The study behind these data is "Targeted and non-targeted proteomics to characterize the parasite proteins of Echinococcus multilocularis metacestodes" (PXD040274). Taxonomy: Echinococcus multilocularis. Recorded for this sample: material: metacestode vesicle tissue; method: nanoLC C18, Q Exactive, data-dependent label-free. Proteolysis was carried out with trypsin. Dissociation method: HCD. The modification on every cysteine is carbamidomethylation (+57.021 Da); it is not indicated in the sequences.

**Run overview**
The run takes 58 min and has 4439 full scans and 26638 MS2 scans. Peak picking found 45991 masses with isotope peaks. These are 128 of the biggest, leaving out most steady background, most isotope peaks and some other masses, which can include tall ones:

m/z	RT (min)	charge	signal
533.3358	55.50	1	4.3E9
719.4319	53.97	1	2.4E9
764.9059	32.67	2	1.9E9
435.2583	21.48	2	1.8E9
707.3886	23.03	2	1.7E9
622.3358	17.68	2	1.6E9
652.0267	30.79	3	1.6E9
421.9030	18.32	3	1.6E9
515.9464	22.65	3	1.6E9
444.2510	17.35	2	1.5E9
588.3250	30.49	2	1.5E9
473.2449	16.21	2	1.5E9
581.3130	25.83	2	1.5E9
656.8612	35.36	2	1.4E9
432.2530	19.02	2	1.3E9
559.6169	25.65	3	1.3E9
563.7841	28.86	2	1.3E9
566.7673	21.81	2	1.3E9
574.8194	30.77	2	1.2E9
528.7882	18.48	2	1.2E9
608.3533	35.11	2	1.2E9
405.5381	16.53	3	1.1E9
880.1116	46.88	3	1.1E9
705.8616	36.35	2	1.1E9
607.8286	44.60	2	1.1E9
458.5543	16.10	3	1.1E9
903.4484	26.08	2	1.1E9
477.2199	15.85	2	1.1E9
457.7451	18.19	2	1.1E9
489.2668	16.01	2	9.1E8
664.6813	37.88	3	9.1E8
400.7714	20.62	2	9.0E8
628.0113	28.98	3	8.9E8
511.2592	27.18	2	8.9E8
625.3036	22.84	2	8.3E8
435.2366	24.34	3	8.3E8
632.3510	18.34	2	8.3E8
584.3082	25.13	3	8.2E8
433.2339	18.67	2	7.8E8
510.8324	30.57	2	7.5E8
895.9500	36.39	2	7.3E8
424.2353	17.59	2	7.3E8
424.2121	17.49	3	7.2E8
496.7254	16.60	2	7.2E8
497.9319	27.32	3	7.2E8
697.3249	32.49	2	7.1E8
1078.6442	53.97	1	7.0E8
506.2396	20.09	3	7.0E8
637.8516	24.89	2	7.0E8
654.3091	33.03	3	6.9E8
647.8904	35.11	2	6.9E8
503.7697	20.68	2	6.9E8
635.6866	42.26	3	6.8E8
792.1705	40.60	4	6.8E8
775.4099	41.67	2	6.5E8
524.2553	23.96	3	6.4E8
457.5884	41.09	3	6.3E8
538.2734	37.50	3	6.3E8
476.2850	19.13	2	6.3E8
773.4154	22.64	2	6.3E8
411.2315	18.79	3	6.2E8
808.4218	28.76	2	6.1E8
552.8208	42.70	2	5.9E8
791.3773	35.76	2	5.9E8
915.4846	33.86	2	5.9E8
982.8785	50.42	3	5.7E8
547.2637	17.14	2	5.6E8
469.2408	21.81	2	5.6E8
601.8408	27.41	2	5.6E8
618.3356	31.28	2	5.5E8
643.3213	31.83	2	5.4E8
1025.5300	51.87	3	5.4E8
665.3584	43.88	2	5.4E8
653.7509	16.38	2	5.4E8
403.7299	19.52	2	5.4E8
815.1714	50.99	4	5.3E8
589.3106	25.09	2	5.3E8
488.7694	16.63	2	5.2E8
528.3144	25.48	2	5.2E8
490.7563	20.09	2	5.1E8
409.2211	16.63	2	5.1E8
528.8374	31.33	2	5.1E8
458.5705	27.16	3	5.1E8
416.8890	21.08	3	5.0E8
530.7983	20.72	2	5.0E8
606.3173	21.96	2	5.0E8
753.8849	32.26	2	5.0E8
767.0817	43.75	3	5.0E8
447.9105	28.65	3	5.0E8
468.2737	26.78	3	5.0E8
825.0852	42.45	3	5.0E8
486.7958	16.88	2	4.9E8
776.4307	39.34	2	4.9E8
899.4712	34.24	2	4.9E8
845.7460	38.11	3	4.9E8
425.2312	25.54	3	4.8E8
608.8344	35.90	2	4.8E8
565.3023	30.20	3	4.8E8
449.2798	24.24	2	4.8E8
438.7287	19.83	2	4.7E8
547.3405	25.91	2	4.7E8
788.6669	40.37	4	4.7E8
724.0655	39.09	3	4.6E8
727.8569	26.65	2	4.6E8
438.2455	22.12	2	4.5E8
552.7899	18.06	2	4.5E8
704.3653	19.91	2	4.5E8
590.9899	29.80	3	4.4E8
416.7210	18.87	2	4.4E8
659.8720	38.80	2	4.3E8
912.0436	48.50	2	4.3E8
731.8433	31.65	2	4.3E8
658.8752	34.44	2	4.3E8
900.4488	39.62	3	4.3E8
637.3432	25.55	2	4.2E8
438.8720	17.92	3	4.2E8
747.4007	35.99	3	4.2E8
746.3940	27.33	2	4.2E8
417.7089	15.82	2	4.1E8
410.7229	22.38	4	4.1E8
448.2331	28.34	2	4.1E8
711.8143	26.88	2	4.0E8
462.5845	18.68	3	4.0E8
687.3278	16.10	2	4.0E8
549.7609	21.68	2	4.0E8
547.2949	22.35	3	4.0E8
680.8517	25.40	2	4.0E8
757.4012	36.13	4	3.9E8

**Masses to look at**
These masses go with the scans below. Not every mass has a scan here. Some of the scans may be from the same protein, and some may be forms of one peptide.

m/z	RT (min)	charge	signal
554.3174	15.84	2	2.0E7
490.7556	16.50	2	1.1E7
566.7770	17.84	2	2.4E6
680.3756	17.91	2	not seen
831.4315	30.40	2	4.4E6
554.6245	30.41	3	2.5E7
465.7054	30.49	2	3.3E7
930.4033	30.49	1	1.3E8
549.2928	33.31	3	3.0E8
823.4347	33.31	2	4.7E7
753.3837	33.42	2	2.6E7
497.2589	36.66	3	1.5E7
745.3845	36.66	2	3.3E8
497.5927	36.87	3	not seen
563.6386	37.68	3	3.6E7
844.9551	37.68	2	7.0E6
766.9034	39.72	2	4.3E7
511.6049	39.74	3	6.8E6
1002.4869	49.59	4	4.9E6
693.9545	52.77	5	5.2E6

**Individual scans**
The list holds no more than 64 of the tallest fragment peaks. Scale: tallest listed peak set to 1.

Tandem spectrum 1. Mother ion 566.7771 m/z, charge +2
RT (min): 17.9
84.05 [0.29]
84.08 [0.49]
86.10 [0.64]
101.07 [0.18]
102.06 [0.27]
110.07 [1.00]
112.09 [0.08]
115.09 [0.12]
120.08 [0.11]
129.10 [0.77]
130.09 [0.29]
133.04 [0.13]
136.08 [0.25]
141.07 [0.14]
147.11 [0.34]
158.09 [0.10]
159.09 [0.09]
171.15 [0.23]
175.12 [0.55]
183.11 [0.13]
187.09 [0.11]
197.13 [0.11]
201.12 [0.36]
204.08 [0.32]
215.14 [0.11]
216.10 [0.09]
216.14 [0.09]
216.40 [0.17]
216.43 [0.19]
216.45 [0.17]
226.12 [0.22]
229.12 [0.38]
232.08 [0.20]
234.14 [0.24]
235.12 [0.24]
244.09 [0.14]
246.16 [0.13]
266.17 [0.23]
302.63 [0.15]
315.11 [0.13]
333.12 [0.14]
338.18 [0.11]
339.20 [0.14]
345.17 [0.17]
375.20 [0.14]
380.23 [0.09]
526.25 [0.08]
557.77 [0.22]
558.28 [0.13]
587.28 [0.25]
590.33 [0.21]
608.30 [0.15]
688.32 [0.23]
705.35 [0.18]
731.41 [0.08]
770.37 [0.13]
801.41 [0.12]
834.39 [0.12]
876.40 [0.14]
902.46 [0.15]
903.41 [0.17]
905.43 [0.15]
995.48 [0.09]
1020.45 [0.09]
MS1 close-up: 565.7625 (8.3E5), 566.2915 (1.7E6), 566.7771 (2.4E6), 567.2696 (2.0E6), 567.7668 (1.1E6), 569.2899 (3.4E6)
Peak identities: 84.05 immonium E-H2O; 84.08 immonium K-NH3; 86.10 immonium L/I; 101.07 immonium Q; 102.06 immonium E; 110.07 immonium H; 129.10 y1-H2O; 130.09 y1-NH3; 136.08 immonium Y; 147.11 y1; 216.14 y2-H2O; 234.14 y2; 235.12 b2; 345.17 b3-H2O; 526.25 y4; 557.77 parent-H2O^2; 770.37 b6; 995.48 y8
Assignment: HPQLMYESK - firm
Protein: a variant or close relative of non-specific serine/threonine protein kinase (EmuJ_000089800, A0A087VYF4)
Apparently also in the isolation window: CATITPDEAR (2+), giving 175.12 y1; 232.08 b2; 246.16 y2; 333.12 b3; 375.20 y3; 587.28 y5; 688.32 y6; 801.41 y7; 902.46 y8

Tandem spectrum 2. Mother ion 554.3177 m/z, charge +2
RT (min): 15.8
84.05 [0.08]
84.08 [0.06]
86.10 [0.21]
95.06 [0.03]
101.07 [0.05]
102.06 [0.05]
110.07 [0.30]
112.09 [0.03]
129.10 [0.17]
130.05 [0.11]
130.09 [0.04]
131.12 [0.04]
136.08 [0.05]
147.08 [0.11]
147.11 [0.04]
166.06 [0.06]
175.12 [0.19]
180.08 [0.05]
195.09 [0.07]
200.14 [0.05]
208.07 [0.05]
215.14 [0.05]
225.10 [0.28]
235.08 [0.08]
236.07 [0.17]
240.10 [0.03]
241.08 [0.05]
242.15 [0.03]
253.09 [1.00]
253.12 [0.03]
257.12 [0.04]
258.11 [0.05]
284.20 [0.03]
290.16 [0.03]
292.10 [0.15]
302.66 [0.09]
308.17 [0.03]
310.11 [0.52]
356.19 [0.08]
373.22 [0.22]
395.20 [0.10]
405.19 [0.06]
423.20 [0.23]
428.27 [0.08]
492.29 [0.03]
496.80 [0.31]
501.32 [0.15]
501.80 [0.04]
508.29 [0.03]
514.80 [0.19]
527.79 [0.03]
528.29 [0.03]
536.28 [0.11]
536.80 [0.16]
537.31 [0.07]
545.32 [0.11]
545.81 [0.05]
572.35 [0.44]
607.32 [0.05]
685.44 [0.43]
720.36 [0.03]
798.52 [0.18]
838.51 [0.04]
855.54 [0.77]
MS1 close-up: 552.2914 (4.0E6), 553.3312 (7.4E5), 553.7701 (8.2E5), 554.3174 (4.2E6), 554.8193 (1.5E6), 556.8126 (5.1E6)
Peak identities: 84.08 immonium K-NH3; 86.10 immonium L/I; 110.07 immonium H; 112.09 immonium R-NH3; 175.12 y1; 195.09 int(HG); 200.14 int(AK); 225.10 a2; 235.08 b2-H2O; 253.09 b2; 284.20 int(GLL); 292.10 b3-H2O; 308.17 int(HGL); 310.11 b3; 356.19 y3-NH3; 373.22 y3; 395.20 a4; 405.19 b4-H2O; 423.20 b4; 428.27 y8^2; 496.80 y9^2; 501.32 y4; 508.29 a5; 536.28 b5; 545.32 parent-H2O^2; 572.35 y5; 607.32 b6; 685.44 y6; 798.52 y7; 838.51 y8-NH3; 855.54 y8
Assignment: DHGLLAKPTR - firm
Protein: Ornithine aminotransferase (EmuJ_001032200, U6I0U1)

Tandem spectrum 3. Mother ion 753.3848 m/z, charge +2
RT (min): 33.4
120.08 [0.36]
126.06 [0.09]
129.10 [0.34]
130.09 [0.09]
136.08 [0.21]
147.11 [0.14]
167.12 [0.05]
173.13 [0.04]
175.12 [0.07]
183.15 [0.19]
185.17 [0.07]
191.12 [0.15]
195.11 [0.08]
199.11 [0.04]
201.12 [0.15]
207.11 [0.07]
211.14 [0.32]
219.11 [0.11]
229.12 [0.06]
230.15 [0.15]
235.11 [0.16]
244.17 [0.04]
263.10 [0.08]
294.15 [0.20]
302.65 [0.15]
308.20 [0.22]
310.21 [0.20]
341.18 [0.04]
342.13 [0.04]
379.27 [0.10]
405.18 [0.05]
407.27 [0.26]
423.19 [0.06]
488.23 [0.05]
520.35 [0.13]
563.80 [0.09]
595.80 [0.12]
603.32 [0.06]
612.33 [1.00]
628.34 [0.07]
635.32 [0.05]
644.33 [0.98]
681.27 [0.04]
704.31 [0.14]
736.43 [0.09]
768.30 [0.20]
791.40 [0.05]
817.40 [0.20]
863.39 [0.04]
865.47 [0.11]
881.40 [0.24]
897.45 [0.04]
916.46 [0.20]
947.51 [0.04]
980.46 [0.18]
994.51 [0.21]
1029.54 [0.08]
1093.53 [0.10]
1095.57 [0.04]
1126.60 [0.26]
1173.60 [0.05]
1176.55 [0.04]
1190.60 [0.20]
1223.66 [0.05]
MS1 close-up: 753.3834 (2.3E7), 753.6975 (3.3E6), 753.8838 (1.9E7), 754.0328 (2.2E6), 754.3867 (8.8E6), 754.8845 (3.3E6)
Peak identities: 120.08 immonium F; 129.10 y1-H2O; 130.09 y1-NH3; 147.11 y1; 191.12 a2; 219.11 b2; 230.15 y2-CH4SO; 294.15 y2; 308.20 int(PPL); 310.21 int(PLV); 405.18 y3-H2O; 407.27 int(PPLV); 423.19 y3; 488.23 y4-CH4SO; 520.35 int(PPLVI); 563.80 y10-CH4SO^2; 595.80 y10^2; 612.33 y11-CH4SO^2; 635.32 y11-H2O^2; 644.33 y11^2; 681.27 y5; 704.31 y6-CH4SO; 768.30 y6; 817.40 y7-CH4SO; 863.39 y7-H2O; 881.40 y7; 916.46 y8-CH4SO; 980.46 y8; 1029.54 y9-CH4SO; 1093.53 y9; 1126.60 y10-CH4SO; 1190.60 y10; 1223.66 y11-CH4SO
Assignment: FAPPLVISEEEM[Oxidation]K - firm
Protein: Ornithine aminotransferase (EmuJ_001032200, U6I0U1)

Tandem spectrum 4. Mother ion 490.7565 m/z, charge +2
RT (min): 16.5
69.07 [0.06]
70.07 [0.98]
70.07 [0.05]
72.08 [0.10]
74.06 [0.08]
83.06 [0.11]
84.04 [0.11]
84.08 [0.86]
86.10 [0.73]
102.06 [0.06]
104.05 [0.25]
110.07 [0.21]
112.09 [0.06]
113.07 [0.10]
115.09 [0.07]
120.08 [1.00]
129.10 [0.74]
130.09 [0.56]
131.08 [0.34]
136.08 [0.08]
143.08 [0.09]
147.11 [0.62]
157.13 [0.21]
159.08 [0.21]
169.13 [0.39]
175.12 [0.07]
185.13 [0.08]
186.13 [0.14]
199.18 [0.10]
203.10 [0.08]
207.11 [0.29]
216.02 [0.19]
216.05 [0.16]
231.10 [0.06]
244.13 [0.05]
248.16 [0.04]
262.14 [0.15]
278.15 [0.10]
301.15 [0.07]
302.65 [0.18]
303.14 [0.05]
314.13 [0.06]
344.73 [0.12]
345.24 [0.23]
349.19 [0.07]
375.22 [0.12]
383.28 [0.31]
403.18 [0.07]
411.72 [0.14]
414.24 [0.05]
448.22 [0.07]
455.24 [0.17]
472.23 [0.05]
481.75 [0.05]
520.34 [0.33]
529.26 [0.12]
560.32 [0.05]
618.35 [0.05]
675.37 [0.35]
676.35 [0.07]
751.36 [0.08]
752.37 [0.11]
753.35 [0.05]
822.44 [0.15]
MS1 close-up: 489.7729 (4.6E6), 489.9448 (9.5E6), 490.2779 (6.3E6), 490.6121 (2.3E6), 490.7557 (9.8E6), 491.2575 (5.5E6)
Peak identities: 84.08 immonium K-NH3; 86.10 immonium L/I; 120.08 immonium F; 129.10 y1-H2O; 130.09 y1-NH3; 131.08 a2; 147.11 y1; 159.08 b2; 244.13 y2-H2O; 262.14 y2; 278.15 a3; 301.15 int(GKD); 375.22 y3; 411.72 y7^2; 414.24 int(GKDL); 448.22 int(FGKD); 455.24 y8^2; 472.23 y4-H2O; 481.75 parent-H2O^2; 618.35 y5; 675.37 y6; 822.44 y7
Assignment: ASFGKDLDK - firm
Protein: Annexin (EmuJ_000330300, A0A068XXM5)
Apparently also in the isolation window: IIRHPVTTEAAMK (3+), giving 349.19 y3; 383.28 b3; 520.34 b4; 751.36 y7

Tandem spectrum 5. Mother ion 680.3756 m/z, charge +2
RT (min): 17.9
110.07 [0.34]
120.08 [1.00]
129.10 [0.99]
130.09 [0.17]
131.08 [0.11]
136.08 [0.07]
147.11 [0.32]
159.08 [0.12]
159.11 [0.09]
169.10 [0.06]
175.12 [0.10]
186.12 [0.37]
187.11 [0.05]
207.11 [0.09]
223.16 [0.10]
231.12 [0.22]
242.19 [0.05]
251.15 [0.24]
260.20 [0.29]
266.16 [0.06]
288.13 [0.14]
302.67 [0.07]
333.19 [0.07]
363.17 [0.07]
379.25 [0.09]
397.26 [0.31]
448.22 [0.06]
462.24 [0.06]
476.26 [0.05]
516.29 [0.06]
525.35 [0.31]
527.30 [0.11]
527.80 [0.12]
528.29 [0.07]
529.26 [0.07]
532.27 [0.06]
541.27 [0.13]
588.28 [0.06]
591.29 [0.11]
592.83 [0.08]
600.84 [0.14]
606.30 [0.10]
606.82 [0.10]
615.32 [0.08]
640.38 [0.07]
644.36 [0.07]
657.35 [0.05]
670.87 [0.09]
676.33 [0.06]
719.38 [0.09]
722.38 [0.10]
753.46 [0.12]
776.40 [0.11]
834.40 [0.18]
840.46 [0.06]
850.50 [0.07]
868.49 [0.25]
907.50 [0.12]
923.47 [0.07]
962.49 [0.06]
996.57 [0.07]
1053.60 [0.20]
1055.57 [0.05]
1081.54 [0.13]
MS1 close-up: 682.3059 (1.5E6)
Peak identities: 110.07 immonium H; 120.08 immonium F; 129.10 y1-H2O; 130.09 y1-NH3; 131.08 a2; 147.11 y1; 159.08 b2; 186.12 int(GK); 223.16 int(HL-CO); 242.19 y2-H2O; 251.15 int(HL); 260.20 y2; 266.16 int(KH); 288.13 b3-H2O; 333.19 int(FGK); 363.17 b4; 379.25 y3-H2O; 397.26 y3; 448.22 int(FGKD); 525.35 y4; 527.30 y9^2; 541.27 b10-H2O^2; 588.28 b6-H2O; 600.84 y10^2; 606.82 b11^2; 640.38 y5; 644.36 y11^2; 670.87 parent-H2O^2; 719.38 b7; 753.46 y6; 834.40 b8; 868.49 y7; 962.49 b9; 996.57 y8; 1053.60 y9; 1081.54 b10-H2O
Assignment: ASFGKDLDKHLK picked at isotope +1 - firm
Protein: Annexin (EmuJ_000330300, A0A068XXM5)

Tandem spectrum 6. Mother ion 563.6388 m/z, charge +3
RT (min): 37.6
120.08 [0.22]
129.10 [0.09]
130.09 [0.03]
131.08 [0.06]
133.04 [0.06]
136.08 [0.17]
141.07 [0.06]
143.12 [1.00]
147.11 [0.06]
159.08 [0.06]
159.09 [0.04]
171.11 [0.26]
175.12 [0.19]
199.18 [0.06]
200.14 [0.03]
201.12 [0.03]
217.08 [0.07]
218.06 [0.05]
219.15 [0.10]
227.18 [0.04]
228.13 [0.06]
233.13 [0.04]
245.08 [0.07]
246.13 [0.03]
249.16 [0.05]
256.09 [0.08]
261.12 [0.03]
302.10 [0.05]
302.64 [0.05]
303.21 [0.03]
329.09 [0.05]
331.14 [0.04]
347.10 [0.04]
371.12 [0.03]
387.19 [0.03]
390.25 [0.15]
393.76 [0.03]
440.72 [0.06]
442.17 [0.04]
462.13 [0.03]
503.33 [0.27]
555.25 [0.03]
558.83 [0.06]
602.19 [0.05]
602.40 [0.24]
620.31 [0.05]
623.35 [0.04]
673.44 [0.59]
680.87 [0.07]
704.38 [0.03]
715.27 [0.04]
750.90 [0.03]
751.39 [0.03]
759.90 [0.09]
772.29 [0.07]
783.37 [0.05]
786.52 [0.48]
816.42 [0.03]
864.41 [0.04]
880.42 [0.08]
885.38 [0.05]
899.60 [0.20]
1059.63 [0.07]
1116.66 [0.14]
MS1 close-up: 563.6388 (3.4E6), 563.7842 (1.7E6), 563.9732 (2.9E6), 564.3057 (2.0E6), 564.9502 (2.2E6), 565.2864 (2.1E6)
Peak identities: 131.08 int(GT-CO); 133.04 immonium C(cam); 141.07 int(GT-H2O); 143.12 a2; 159.08 int(GT); 171.11 b2; 175.12 y1; 199.18 int(II-CO); 200.14 a3; 201.12 int(LS); 217.08 int(TD); 218.06 int(GC); 227.18 int(II); 228.13 b3; 245.08 int(DE); 302.10 int(DEG); 303.21 y2; 329.09 int(EGC-H2O); 331.14 int(GCI); 347.10 int(EGC); 387.19 int(LGTD); 390.25 y3; 393.76 y7^2; 462.13 int(DEGC); 503.33 y4; 558.83 y10^2; 602.40 y5; 623.35 y11^2; 673.44 y6; 680.87 y12^2; 750.90 y14-H2O^2; 751.39 y14-NH3^2; 759.90 y14^2; 772.29 b8-H2O; 786.52 y7; 885.38 b9-H2O; 899.60 y8; 1059.63 y9; 1116.66 y10
Assignment: GLGTDEGCIIAVLSKR - firm
Protein: Annexin (EmuJ_000330300, A0A068XXM5)

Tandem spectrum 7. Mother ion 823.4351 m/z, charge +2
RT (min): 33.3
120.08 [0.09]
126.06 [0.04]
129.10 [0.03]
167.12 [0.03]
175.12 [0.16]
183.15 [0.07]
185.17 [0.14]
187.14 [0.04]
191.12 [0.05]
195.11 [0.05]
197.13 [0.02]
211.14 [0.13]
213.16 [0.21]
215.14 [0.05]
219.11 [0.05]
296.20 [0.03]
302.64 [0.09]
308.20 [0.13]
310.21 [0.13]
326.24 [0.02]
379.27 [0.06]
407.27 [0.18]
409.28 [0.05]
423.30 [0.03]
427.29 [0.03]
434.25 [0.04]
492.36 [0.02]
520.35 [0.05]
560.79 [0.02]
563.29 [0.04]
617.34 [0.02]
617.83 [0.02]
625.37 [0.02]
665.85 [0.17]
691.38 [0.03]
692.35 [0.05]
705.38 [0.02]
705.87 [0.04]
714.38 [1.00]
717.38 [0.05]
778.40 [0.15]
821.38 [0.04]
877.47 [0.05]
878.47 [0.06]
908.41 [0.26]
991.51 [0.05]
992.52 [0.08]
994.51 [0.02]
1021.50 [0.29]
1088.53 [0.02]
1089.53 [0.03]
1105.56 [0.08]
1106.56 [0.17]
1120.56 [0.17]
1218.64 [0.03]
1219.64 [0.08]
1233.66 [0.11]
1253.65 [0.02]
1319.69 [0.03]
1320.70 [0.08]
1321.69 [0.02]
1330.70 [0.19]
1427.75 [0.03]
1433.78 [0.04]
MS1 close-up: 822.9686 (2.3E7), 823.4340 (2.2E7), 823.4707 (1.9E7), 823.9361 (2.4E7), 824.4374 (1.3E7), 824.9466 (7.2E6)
Compared with scan 3, the neutral mass is about 140.10 Da heavier. Shared peaks include that scan's b2. Moved by the same mass: that scan's y2 to 434.25 (y3 here), y3 to 563.29 (y4 here), y5 to 821.38 (y6 here), y6 to 908.41 (y7 here), y7 to 1021.50 (y8 here).
Peak identities: 120.08 immonium F; 167.12 int(PP-CO); 175.12 y1; 183.15 int(PL-CO); 191.12 a2; 195.11 int(PP); 211.14 int(PL); 219.11 b2; 308.20 int(PPL); 310.21 int(PLV); 407.27 int(PPLV); 423.30 int(PLVI); 434.25 y3; 520.35 int(PPLVI); 560.79 y9^2; 563.29 y4; 617.34 y10^2; 625.37 b6; 665.85 y11^2; 705.38 y12-H2O^2; 705.87 y12-NH3^2; 714.38 y12^2; 821.38 y6; 908.41 y7; 1021.50 y8; 1120.56 y9; 1233.66 y10; 1330.70 y11; 1427.75 y12
Assignment: FAPPLVISEEEMKR - firm
Protein: Ornithine aminotransferase (EmuJ_001032200, U6I0U1)
Apparently also in the isolation window: VLLTLNNVSSNTTIR (2+), giving 213.16 b2; 326.24 b3; 427.29 b4; 691.38 y6; 778.40 y7; 877.47 y8; 991.51 y9; 1105.56 y10; 1319.69 y12

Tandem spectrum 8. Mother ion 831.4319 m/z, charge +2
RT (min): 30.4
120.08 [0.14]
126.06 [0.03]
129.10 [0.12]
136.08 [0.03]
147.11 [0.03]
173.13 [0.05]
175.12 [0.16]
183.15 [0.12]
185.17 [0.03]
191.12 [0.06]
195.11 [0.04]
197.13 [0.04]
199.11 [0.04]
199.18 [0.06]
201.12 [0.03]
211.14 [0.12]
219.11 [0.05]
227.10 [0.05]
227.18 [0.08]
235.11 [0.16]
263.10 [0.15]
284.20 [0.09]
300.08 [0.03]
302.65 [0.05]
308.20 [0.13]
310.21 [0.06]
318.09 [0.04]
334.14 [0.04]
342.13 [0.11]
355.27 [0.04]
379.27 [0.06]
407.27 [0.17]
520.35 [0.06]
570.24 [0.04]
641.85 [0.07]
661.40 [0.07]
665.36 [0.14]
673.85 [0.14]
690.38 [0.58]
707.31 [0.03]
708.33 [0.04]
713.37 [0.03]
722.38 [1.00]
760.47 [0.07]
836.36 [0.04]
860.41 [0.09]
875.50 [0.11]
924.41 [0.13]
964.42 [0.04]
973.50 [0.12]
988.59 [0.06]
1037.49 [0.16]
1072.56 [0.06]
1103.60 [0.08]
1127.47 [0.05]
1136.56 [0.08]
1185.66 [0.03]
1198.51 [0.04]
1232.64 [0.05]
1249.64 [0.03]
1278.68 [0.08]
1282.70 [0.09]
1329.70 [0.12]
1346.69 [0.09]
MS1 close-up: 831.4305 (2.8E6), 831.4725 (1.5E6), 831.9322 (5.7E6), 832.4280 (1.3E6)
Relative to scan 7, this peptide measures about 15.99 Da heavier. The peaks in common include scan 7's b2 and y1. Shifted by that mass: that scan's y7 to 924.41, y8 to 1037.49, y9 to 1136.56, y10 to 1249.64, y11 to 1346.69.
Peak identities: 120.08 immonium F; 175.12 y1; 191.12 a2; 219.11 b2; 308.20 int(PPL); 310.21 int(PLV); 407.27 int(PPLV); 520.35 int(PPLVI); 641.85 y11-CH4SO^2; 673.85 y11^2; 690.38 y12-CH4SO^2; 713.37 y12-H2O^2; 722.38 y12^2; 860.41 y7-CH4SO; 924.41 y7; 973.50 y8-CH4SO; 1037.49 y8; 1072.56 y9-CH4SO; 1136.56 y9; 1249.64 y10; 1282.70 y11-CH4SO; 1346.69 y11
Assignment: FAPPLVISEEEM[Oxidation]KR - firm
Protein: Ornithine aminotransferase (EmuJ_001032200, U6I0U1)

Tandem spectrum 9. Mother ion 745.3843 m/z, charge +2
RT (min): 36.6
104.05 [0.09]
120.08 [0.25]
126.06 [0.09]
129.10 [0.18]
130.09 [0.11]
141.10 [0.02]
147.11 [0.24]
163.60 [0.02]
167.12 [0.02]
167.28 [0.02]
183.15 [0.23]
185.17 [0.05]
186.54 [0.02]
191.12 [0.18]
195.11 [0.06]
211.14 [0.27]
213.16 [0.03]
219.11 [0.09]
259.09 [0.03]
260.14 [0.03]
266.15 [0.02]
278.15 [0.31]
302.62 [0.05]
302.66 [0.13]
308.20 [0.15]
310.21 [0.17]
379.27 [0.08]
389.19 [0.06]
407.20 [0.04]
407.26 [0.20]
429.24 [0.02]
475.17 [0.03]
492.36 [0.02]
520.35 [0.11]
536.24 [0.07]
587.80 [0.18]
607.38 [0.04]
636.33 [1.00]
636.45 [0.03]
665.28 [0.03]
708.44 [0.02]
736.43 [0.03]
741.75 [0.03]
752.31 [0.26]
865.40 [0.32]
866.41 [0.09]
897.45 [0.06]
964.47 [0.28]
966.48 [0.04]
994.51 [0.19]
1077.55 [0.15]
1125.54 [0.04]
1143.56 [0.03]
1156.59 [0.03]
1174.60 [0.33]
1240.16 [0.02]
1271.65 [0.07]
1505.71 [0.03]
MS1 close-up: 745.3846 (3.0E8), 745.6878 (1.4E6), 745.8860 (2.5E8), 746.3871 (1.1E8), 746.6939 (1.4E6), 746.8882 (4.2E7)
Relative to scan 3, the neutral mass is about 16.00 Da lighter. The peaks in common include that scan's b2 and y1. Shifted by that mass: scan 3's y2 to 278.15, y5 to 665.28, y6 to 752.31, y7 to 865.40, y8 to 964.47.
Peak identities: 104.05 immonium M; 120.08 immonium F; 129.10 y1-H2O; 130.09 y1-NH3; 147.11 y1; 167.12 int(PP-CO); 183.15 int(PL-CO); 185.17 int(LV-CO); 191.12 a2; 195.11 int(PP); 211.14 int(PL); 213.16 int(LV); 219.11 b2; 259.09 int(EE); 260.14 y2-H2O; 266.15 int(APP); 278.15 y2; 308.20 int(PPL); 310.21 int(PLV); 389.19 y3-H2O; 407.26 int(PPLV); 429.24 int(VISE); 475.17 int(SEEE); 536.24 y4; 587.80 y10^2; 607.38 int(PPLVIS); 636.33 y11^2; 665.28 y5; 752.31 y6; 865.40 y7; 964.47 y8; 1077.55 y9; 1156.59 y10-H2O; 1174.60 y10; 1271.65 y11
Assignment: FAPPLVISEEEMK - firm
Protein: Ornithine aminotransferase (EmuJ_001032200, U6I0U1)

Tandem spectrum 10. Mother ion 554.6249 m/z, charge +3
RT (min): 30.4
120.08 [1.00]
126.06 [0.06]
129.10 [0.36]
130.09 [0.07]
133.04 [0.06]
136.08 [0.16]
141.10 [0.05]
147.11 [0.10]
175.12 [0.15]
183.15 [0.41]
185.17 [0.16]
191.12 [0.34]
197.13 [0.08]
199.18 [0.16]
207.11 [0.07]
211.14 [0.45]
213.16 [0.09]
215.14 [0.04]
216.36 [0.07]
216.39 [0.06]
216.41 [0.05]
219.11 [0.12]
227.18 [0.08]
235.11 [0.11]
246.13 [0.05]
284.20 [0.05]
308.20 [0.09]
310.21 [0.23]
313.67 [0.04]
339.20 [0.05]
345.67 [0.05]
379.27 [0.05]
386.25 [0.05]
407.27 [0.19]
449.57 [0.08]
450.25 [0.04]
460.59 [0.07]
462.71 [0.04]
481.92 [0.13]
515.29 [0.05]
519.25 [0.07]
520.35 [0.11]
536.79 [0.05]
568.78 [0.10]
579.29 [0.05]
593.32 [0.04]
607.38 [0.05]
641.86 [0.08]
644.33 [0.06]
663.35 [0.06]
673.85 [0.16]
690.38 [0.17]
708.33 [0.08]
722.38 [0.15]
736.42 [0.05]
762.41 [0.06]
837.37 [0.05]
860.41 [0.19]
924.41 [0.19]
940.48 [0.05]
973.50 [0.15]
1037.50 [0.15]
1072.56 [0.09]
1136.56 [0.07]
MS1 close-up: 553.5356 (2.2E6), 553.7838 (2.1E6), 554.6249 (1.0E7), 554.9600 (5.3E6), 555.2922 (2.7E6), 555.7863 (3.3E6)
Same neutral mass as scan 8, in a different charge state and at about the same time. Recurring here: scan 8's b2, y1, y7, y8, y9, y11^2 and y12^2.
Peak identities: 120.08 immonium F; 175.12 y1; 191.12 a2; 219.11 b2; 308.20 int(PPL); 310.21 int(PLV); 345.67 y5-H2O^2; 386.25 y3-CH4SO; 407.27 int(PPLV); 449.57 y11^3; 450.25 y3; 462.71 y7^2; 481.92 y12^3; 515.29 y4-CH4SO; 519.25 y8^2; 520.35 int(PPLVI); 536.79 y9-CH4SO^2; 568.78 y9^2; 579.29 y4; 607.38 int(PPLVIS); 641.86 y11-CH4SO^2; 644.33 y5-CH4SO; 673.85 y11^2; 690.38 y12-CH4SO^2; 708.33 y5; 722.38 y12^2; 837.37 y6; 860.41 y7-CH4SO; 924.41 y7; 1037.50 y8; 1072.56 y9-CH4SO; 1136.56 y9
Assignment: FAPPLVISEEEM[Oxidation]KR - firm
Protein: Ornithine aminotransferase (EmuJ_001032200, U6I0U1)

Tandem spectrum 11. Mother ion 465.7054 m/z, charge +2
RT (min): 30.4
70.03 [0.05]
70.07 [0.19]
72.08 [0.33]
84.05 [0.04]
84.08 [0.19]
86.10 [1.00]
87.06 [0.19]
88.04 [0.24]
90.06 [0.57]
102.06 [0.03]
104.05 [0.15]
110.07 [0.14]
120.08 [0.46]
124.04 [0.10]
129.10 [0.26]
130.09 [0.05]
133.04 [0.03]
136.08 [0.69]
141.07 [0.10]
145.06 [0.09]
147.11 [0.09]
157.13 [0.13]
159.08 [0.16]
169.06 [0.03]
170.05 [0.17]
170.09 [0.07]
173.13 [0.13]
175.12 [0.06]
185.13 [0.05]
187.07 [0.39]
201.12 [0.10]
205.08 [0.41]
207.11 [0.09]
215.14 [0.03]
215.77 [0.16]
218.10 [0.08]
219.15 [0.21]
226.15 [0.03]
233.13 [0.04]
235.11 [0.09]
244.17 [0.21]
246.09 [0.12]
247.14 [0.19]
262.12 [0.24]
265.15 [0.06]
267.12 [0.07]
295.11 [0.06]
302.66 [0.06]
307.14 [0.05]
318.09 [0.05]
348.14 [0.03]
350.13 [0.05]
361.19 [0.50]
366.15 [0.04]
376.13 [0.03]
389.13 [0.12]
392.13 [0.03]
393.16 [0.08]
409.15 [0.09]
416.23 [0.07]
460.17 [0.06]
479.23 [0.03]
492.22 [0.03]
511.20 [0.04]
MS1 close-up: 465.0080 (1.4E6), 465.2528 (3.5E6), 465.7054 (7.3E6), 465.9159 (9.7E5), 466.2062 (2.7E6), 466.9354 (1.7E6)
Peak identities: 72.08 immonium V; 87.06 immonium N; 88.04 immonium D; 90.06 y1; 104.05 immonium M; 120.08 immonium F; 136.08 immonium Y; 187.07 y2-H2O; 205.08 y2; 207.11 int(YA-CO); 218.10 int(NM-CO); 219.15 a2; 235.11 int(YA); 246.09 int(NM); 247.14 b2; 262.12 int(FN); 267.12 int(MY-CO); 295.11 int(MY); 350.13 int(YAD); 361.19 b3; 366.15 int(MYA); 393.16 int(FNM); 409.15 int(NMY); 492.22 b4
Assignment: VFNMYADA - good
Protein: Ornithine aminotransferase (EmuJ_001032200, U6I0U1)

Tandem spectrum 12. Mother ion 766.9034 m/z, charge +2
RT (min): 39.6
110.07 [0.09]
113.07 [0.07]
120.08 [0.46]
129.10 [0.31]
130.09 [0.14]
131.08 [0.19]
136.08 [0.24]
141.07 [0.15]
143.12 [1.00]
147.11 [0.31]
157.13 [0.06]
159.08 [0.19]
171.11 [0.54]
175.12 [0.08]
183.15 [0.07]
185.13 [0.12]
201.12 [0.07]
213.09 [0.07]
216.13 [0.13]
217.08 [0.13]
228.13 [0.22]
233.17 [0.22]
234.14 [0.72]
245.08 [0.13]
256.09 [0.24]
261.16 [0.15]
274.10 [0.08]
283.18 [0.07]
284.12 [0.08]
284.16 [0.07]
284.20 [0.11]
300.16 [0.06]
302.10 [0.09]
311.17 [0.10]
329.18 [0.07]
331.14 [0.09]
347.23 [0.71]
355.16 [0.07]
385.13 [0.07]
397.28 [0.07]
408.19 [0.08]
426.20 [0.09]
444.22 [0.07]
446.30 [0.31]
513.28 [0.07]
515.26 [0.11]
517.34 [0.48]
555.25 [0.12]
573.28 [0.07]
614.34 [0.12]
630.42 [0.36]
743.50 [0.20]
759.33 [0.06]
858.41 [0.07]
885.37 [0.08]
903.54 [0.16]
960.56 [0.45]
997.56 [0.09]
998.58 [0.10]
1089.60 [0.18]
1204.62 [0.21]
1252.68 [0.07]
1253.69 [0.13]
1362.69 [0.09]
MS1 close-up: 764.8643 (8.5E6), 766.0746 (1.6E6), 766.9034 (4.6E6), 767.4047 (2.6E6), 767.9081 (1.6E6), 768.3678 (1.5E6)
Against scan 6, this peptide measures about 156.10 Da lighter. Shared peaks include scan 6's b2 and b3. Shifted by that mass: scan 6's y2 to 147.11 (y1 here), y3 to 234.14 (y2 here), y4 to 347.23 (y3 here), y5 to 446.30 (y4 here), y6 to 517.34 (y5 here).
Peak identities: 129.10 y1-H2O; 130.09 y1-NH3; 131.08 int(GT-CO); 141.07 int(GT-H2O); 143.12 a2; 147.11 y1; 157.13 int(IA-CO); 159.08 int(GT); 171.11 b2; 185.13 int(IA); 201.12 int(LS); 216.13 y2-H2O; 217.08 int(TD); 228.13 b3; 234.14 y2; 245.08 int(DE); 284.20 int(IAV); 302.10 int(DEG); 311.17 b4-H2O; 329.18 b4; 331.14 int(GCI); 347.23 y3; 397.28 int(IIAV); 426.20 b5-H2O; 446.30 y4; 517.34 y5; 630.42 y6; 743.50 y7; 885.37 b9-H2O; 903.54 y8; 960.56 y9; 1089.60 y10; 1204.62 y11; 1362.69 y13
Assignment: GLGTDEGCIIAVLSK - firm
Protein: Annexin (EmuJ_000330300, A0A068XXM5)

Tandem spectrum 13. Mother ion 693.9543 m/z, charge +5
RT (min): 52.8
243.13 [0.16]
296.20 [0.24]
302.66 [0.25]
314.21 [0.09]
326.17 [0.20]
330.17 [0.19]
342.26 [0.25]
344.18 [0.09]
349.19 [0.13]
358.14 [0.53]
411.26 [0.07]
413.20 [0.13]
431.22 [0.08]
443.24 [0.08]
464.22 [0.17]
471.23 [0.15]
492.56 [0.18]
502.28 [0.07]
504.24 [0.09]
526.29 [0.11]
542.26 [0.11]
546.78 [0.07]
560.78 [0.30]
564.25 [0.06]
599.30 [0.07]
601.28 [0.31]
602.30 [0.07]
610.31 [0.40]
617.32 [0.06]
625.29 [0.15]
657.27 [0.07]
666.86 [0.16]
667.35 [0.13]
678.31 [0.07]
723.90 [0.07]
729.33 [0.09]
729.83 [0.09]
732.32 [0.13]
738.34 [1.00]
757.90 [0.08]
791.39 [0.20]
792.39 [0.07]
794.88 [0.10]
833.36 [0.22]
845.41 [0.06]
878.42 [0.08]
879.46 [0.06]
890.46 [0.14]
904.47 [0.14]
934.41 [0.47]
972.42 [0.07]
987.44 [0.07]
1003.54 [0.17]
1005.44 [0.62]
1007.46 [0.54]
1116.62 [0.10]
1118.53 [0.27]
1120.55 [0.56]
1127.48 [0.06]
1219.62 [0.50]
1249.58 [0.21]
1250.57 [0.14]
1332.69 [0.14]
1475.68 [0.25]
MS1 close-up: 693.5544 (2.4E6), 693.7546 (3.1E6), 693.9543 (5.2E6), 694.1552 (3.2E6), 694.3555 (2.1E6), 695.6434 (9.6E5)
Peak identities: 243.13 int(EL); 296.20 int(LLS-H2O); 314.21 int(LLS); 326.17 int(LET-H2O); 330.17 b3; 344.18 int(LET); 349.19 y3; 358.14 y6-NH3^2; 431.22 int(SLET); 464.22 y4; 471.23 int(LPEM); 492.56 y13^3; 504.24 b9^2; 542.26 int(PEMLA); 560.78 b10^2; 601.28 y5; 610.31 b11^2; 625.29 y11^2; 666.86 b12^2; 729.33 y13-H2O^2; 729.83 y13-NH3^2; 732.32 y6; 738.34 y13^2; 757.90 b14-H2O^2; 794.88 y14^2; 833.36 y7; 845.41 y15^2; 878.42 b8; 879.46 b16-NH3^2; 934.41 y8; 987.44 y9-H2O; 1005.44 y9; 1007.46 b9; 1118.53 y10; 1120.55 b10; 1219.62 b11; 1249.58 y11; 1332.69 b12; 1475.68 y13
Assignment: SELSGKFEELVLLSLETLPEMLATTMHDAMK picked at isotope +2 - firm
Protein: Annexin (EmuJ_000330300, A0A068XXM5)

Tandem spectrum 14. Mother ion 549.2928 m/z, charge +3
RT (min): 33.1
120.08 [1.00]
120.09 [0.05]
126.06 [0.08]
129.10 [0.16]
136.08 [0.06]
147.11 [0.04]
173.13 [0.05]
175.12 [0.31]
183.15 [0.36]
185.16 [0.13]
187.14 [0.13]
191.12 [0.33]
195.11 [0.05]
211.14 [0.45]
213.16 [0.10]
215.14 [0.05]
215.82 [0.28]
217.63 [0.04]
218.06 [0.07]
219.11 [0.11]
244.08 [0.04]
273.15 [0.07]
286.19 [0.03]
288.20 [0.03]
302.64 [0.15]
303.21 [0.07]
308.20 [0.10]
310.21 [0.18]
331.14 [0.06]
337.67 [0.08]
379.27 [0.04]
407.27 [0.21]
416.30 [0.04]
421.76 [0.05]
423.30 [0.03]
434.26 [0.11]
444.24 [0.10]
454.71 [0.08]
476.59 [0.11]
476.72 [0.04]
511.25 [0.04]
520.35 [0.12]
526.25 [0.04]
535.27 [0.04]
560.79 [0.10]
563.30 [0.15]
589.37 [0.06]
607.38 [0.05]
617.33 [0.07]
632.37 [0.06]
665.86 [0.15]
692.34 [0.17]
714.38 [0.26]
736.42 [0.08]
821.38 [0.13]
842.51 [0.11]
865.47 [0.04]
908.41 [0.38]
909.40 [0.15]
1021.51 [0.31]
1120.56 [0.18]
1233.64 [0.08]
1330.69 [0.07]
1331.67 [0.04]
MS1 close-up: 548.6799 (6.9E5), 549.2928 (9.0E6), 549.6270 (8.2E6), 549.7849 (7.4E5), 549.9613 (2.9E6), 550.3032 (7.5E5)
Same neutral mass as scan 7, at another charge and at about the same time. Shared peaks include that scan's y8, y9, y9^2, y10, y10^2, y11, y11^2 and y12^2.
Peak identities: 120.08 immonium F; 175.12 y1; 183.15 int(PL-CO); 185.16 int(LV-CO); 191.12 a2; 195.11 int(PP); 211.14 int(PL); 213.16 int(LV); 217.63 y3^2; 219.11 b2; 273.15 y4-H2O^2; 286.19 y2-NH3; 303.21 y2; 308.20 int(PPL); 310.21 int(PLV); 337.67 y5-H2O^2; 407.27 int(PPLV); 423.30 int(PLVI); 434.26 y3; 444.24 y11^3; 454.71 y7^2; 476.59 y12^3; 511.25 y8^2; 520.35 int(PPLVI); 560.79 y9^2; 563.30 y4; 607.38 int(PPLVIS); 617.33 y10^2; 665.86 y11^2; 692.34 y5; 714.38 y12^2; 821.38 y6; 908.41 y7; 1021.51 y8; 1120.56 y9; 1233.64 y10; 1330.69 y11
Assignment: FAPPLVISEEEMKR - firm
Protein: Ornithine aminotransferase (EmuJ_001032200, U6I0U1)

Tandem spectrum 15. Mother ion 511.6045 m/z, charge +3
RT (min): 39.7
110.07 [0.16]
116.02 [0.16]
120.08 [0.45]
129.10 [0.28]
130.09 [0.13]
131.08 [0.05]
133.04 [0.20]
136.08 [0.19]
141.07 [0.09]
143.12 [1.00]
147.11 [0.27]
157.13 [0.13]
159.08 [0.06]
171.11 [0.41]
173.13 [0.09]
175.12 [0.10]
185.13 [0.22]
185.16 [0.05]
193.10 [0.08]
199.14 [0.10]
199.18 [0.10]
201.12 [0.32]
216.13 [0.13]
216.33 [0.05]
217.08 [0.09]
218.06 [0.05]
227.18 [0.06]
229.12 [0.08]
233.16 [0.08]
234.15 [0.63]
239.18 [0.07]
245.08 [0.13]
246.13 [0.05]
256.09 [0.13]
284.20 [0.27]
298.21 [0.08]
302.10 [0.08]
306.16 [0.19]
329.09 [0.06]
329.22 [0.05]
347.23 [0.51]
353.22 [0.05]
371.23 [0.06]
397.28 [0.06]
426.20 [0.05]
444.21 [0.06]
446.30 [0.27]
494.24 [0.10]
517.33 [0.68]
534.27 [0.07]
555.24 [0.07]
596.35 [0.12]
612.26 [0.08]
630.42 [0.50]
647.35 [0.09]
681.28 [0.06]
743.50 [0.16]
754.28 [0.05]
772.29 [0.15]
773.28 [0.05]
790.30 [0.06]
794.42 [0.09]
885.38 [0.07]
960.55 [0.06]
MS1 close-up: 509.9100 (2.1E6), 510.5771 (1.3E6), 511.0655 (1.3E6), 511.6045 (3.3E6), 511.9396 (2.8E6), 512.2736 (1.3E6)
The same neutral mass as scan 12, in a different charge state and at about the same time. Shared peaks include that scan's y1, y2, y3, y4, y5, y6, y7 and y9.
Peak identities: 129.10 y1-H2O; 130.09 y1-NH3; 131.08 int(GT-CO); 133.04 immonium C(cam); 141.07 int(GT-H2O); 143.12 a2; 147.11 y1; 157.13 int(IA-CO); 159.08 int(GT); 171.11 b2; 173.13 int(LS-CO); 185.13 int(IA); 199.18 int(II-CO); 201.12 int(LS); 216.13 y2-H2O; 217.08 int(TD); 218.06 int(GC); 227.18 int(II); 234.15 y2; 245.08 int(DE); 284.20 int(IAV); 298.21 int(IIA); 302.10 int(DEG); 329.22 y3-H2O; 347.23 y3; 371.23 int(AVLS); 397.28 int(IIAV); 426.20 b5-H2O; 444.21 b5; 446.30 y4; 517.33 y5; 555.24 b6-H2O; 612.26 b7-H2O; 630.42 y6; 743.50 y7; 772.29 b8-H2O; 790.30 b8; 885.38 b9-H2O; 960.55 y9
Assignment: GLGTDEGCIIAVLSK - firm
Protein: Annexin (EmuJ_000330300, A0A068XXM5)

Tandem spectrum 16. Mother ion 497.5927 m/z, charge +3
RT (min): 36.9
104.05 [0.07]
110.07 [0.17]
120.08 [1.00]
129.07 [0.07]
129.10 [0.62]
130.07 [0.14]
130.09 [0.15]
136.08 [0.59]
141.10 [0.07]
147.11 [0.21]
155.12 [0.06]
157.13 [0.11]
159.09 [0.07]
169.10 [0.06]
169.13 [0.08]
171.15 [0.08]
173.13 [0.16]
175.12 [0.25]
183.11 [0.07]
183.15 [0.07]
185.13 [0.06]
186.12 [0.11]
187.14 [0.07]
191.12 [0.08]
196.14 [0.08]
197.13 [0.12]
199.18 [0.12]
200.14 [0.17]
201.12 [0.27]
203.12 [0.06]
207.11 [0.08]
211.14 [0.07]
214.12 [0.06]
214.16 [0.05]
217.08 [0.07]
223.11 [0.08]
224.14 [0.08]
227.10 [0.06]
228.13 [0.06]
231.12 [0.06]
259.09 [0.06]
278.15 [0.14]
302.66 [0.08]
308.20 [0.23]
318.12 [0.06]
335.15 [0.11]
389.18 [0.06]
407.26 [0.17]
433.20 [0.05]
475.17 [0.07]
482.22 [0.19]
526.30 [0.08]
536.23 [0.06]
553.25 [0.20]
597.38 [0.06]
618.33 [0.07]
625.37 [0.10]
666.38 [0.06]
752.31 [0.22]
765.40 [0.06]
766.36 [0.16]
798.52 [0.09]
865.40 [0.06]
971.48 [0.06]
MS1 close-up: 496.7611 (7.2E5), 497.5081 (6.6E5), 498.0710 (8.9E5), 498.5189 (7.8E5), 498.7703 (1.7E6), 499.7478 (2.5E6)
Peak identities: 104.05 immonium M; 120.08 immonium F; 129.10 y1-H2O; 130.09 y1-NH3; 147.11 y1; 191.12 a2; 278.15 y2; 308.20 int(PPL); 389.18 y3-H2O; 407.26 int(PPLV); 433.20 y7^2; 475.17 int(SEEE); 526.30 b5; 536.23 y4; 597.38 a6; 625.37 b6; 752.31 y6; 865.40 y7
Assignment: FAPPLVISEEEMK picked at isotope +1 - firm
Protein: Ornithine aminotransferase (EmuJ_001032200, U6I0U1)

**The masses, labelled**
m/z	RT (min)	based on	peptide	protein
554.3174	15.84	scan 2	DHGLLAKPTR	Ornithine aminotransferase (U6I0U1)
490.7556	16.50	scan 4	ASFGKDLDK	Annexin (A0A068XXM5)
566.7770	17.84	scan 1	HPQLMYESK	a variant or close relative of non-specific serine/threonine protein kinase (A0A087VYF4)
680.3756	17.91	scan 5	ASFGKDLDKHLK picked at isotope +1	Annexin (A0A068XXM5)
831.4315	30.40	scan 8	FAPPLVISEEEM[Oxidation]KR	Ornithine aminotransferase (U6I0U1)
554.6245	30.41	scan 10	FAPPLVISEEEM[Oxidation]KR	Ornithine aminotransferase (U6I0U1)
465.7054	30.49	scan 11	VFNMYADA	Ornithine aminotransferase (U6I0U1)
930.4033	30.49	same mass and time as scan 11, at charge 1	VFNMYADA	Ornithine aminotransferase (U6I0U1)
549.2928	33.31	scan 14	FAPPLVISEEEMKR	Ornithine aminotransferase (U6I0U1)
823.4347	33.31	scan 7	FAPPLVISEEEMKR	Ornithine aminotransferase (U6I0U1)
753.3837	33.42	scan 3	FAPPLVISEEEM[Oxidation]K	Ornithine aminotransferase (U6I0U1)
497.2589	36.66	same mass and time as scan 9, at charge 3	FAPPLVISEEEMK	Ornithine aminotransferase (U6I0U1)
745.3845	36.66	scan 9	FAPPLVISEEEMK	Ornithine aminotransferase (U6I0U1)
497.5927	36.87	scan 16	FAPPLVISEEEMK picked at isotope +1	Ornithine aminotransferase (U6I0U1)
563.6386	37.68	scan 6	GLGTDEGCIIAVLSKR	Annexin (A0A068XXM5)
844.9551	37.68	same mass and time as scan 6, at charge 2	GLGTDEGCIIAVLSKR	Annexin (A0A068XXM5)
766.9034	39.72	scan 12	GLGTDEGCIIAVLSK	Annexin (A0A068XXM5)
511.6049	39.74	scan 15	GLGTDEGCIIAVLSK	Annexin (A0A068XXM5)
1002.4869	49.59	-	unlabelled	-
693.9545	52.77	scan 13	SELSGKFEELVLLSLETLPEMLATTMHDAMK picked at isotope +2	Annexin (A0A068XXM5)

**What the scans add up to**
- Scans 2, 3, 7, 8, 9, 10, 11, 14 and 16: 4 peptides of Ornithine aminotransferase (EmuJ_001032200, U6I0U1). These scans cover residues 369-378, 384-397 and 405-412 of its 412 residues.
- Scans 4, 5, 6, 12, 13 and 15: 5 peptides of Annexin (EmuJ_000330300, A0A068XXM5). These scans cover residues 187-202 and 216-258 of its 475 residues.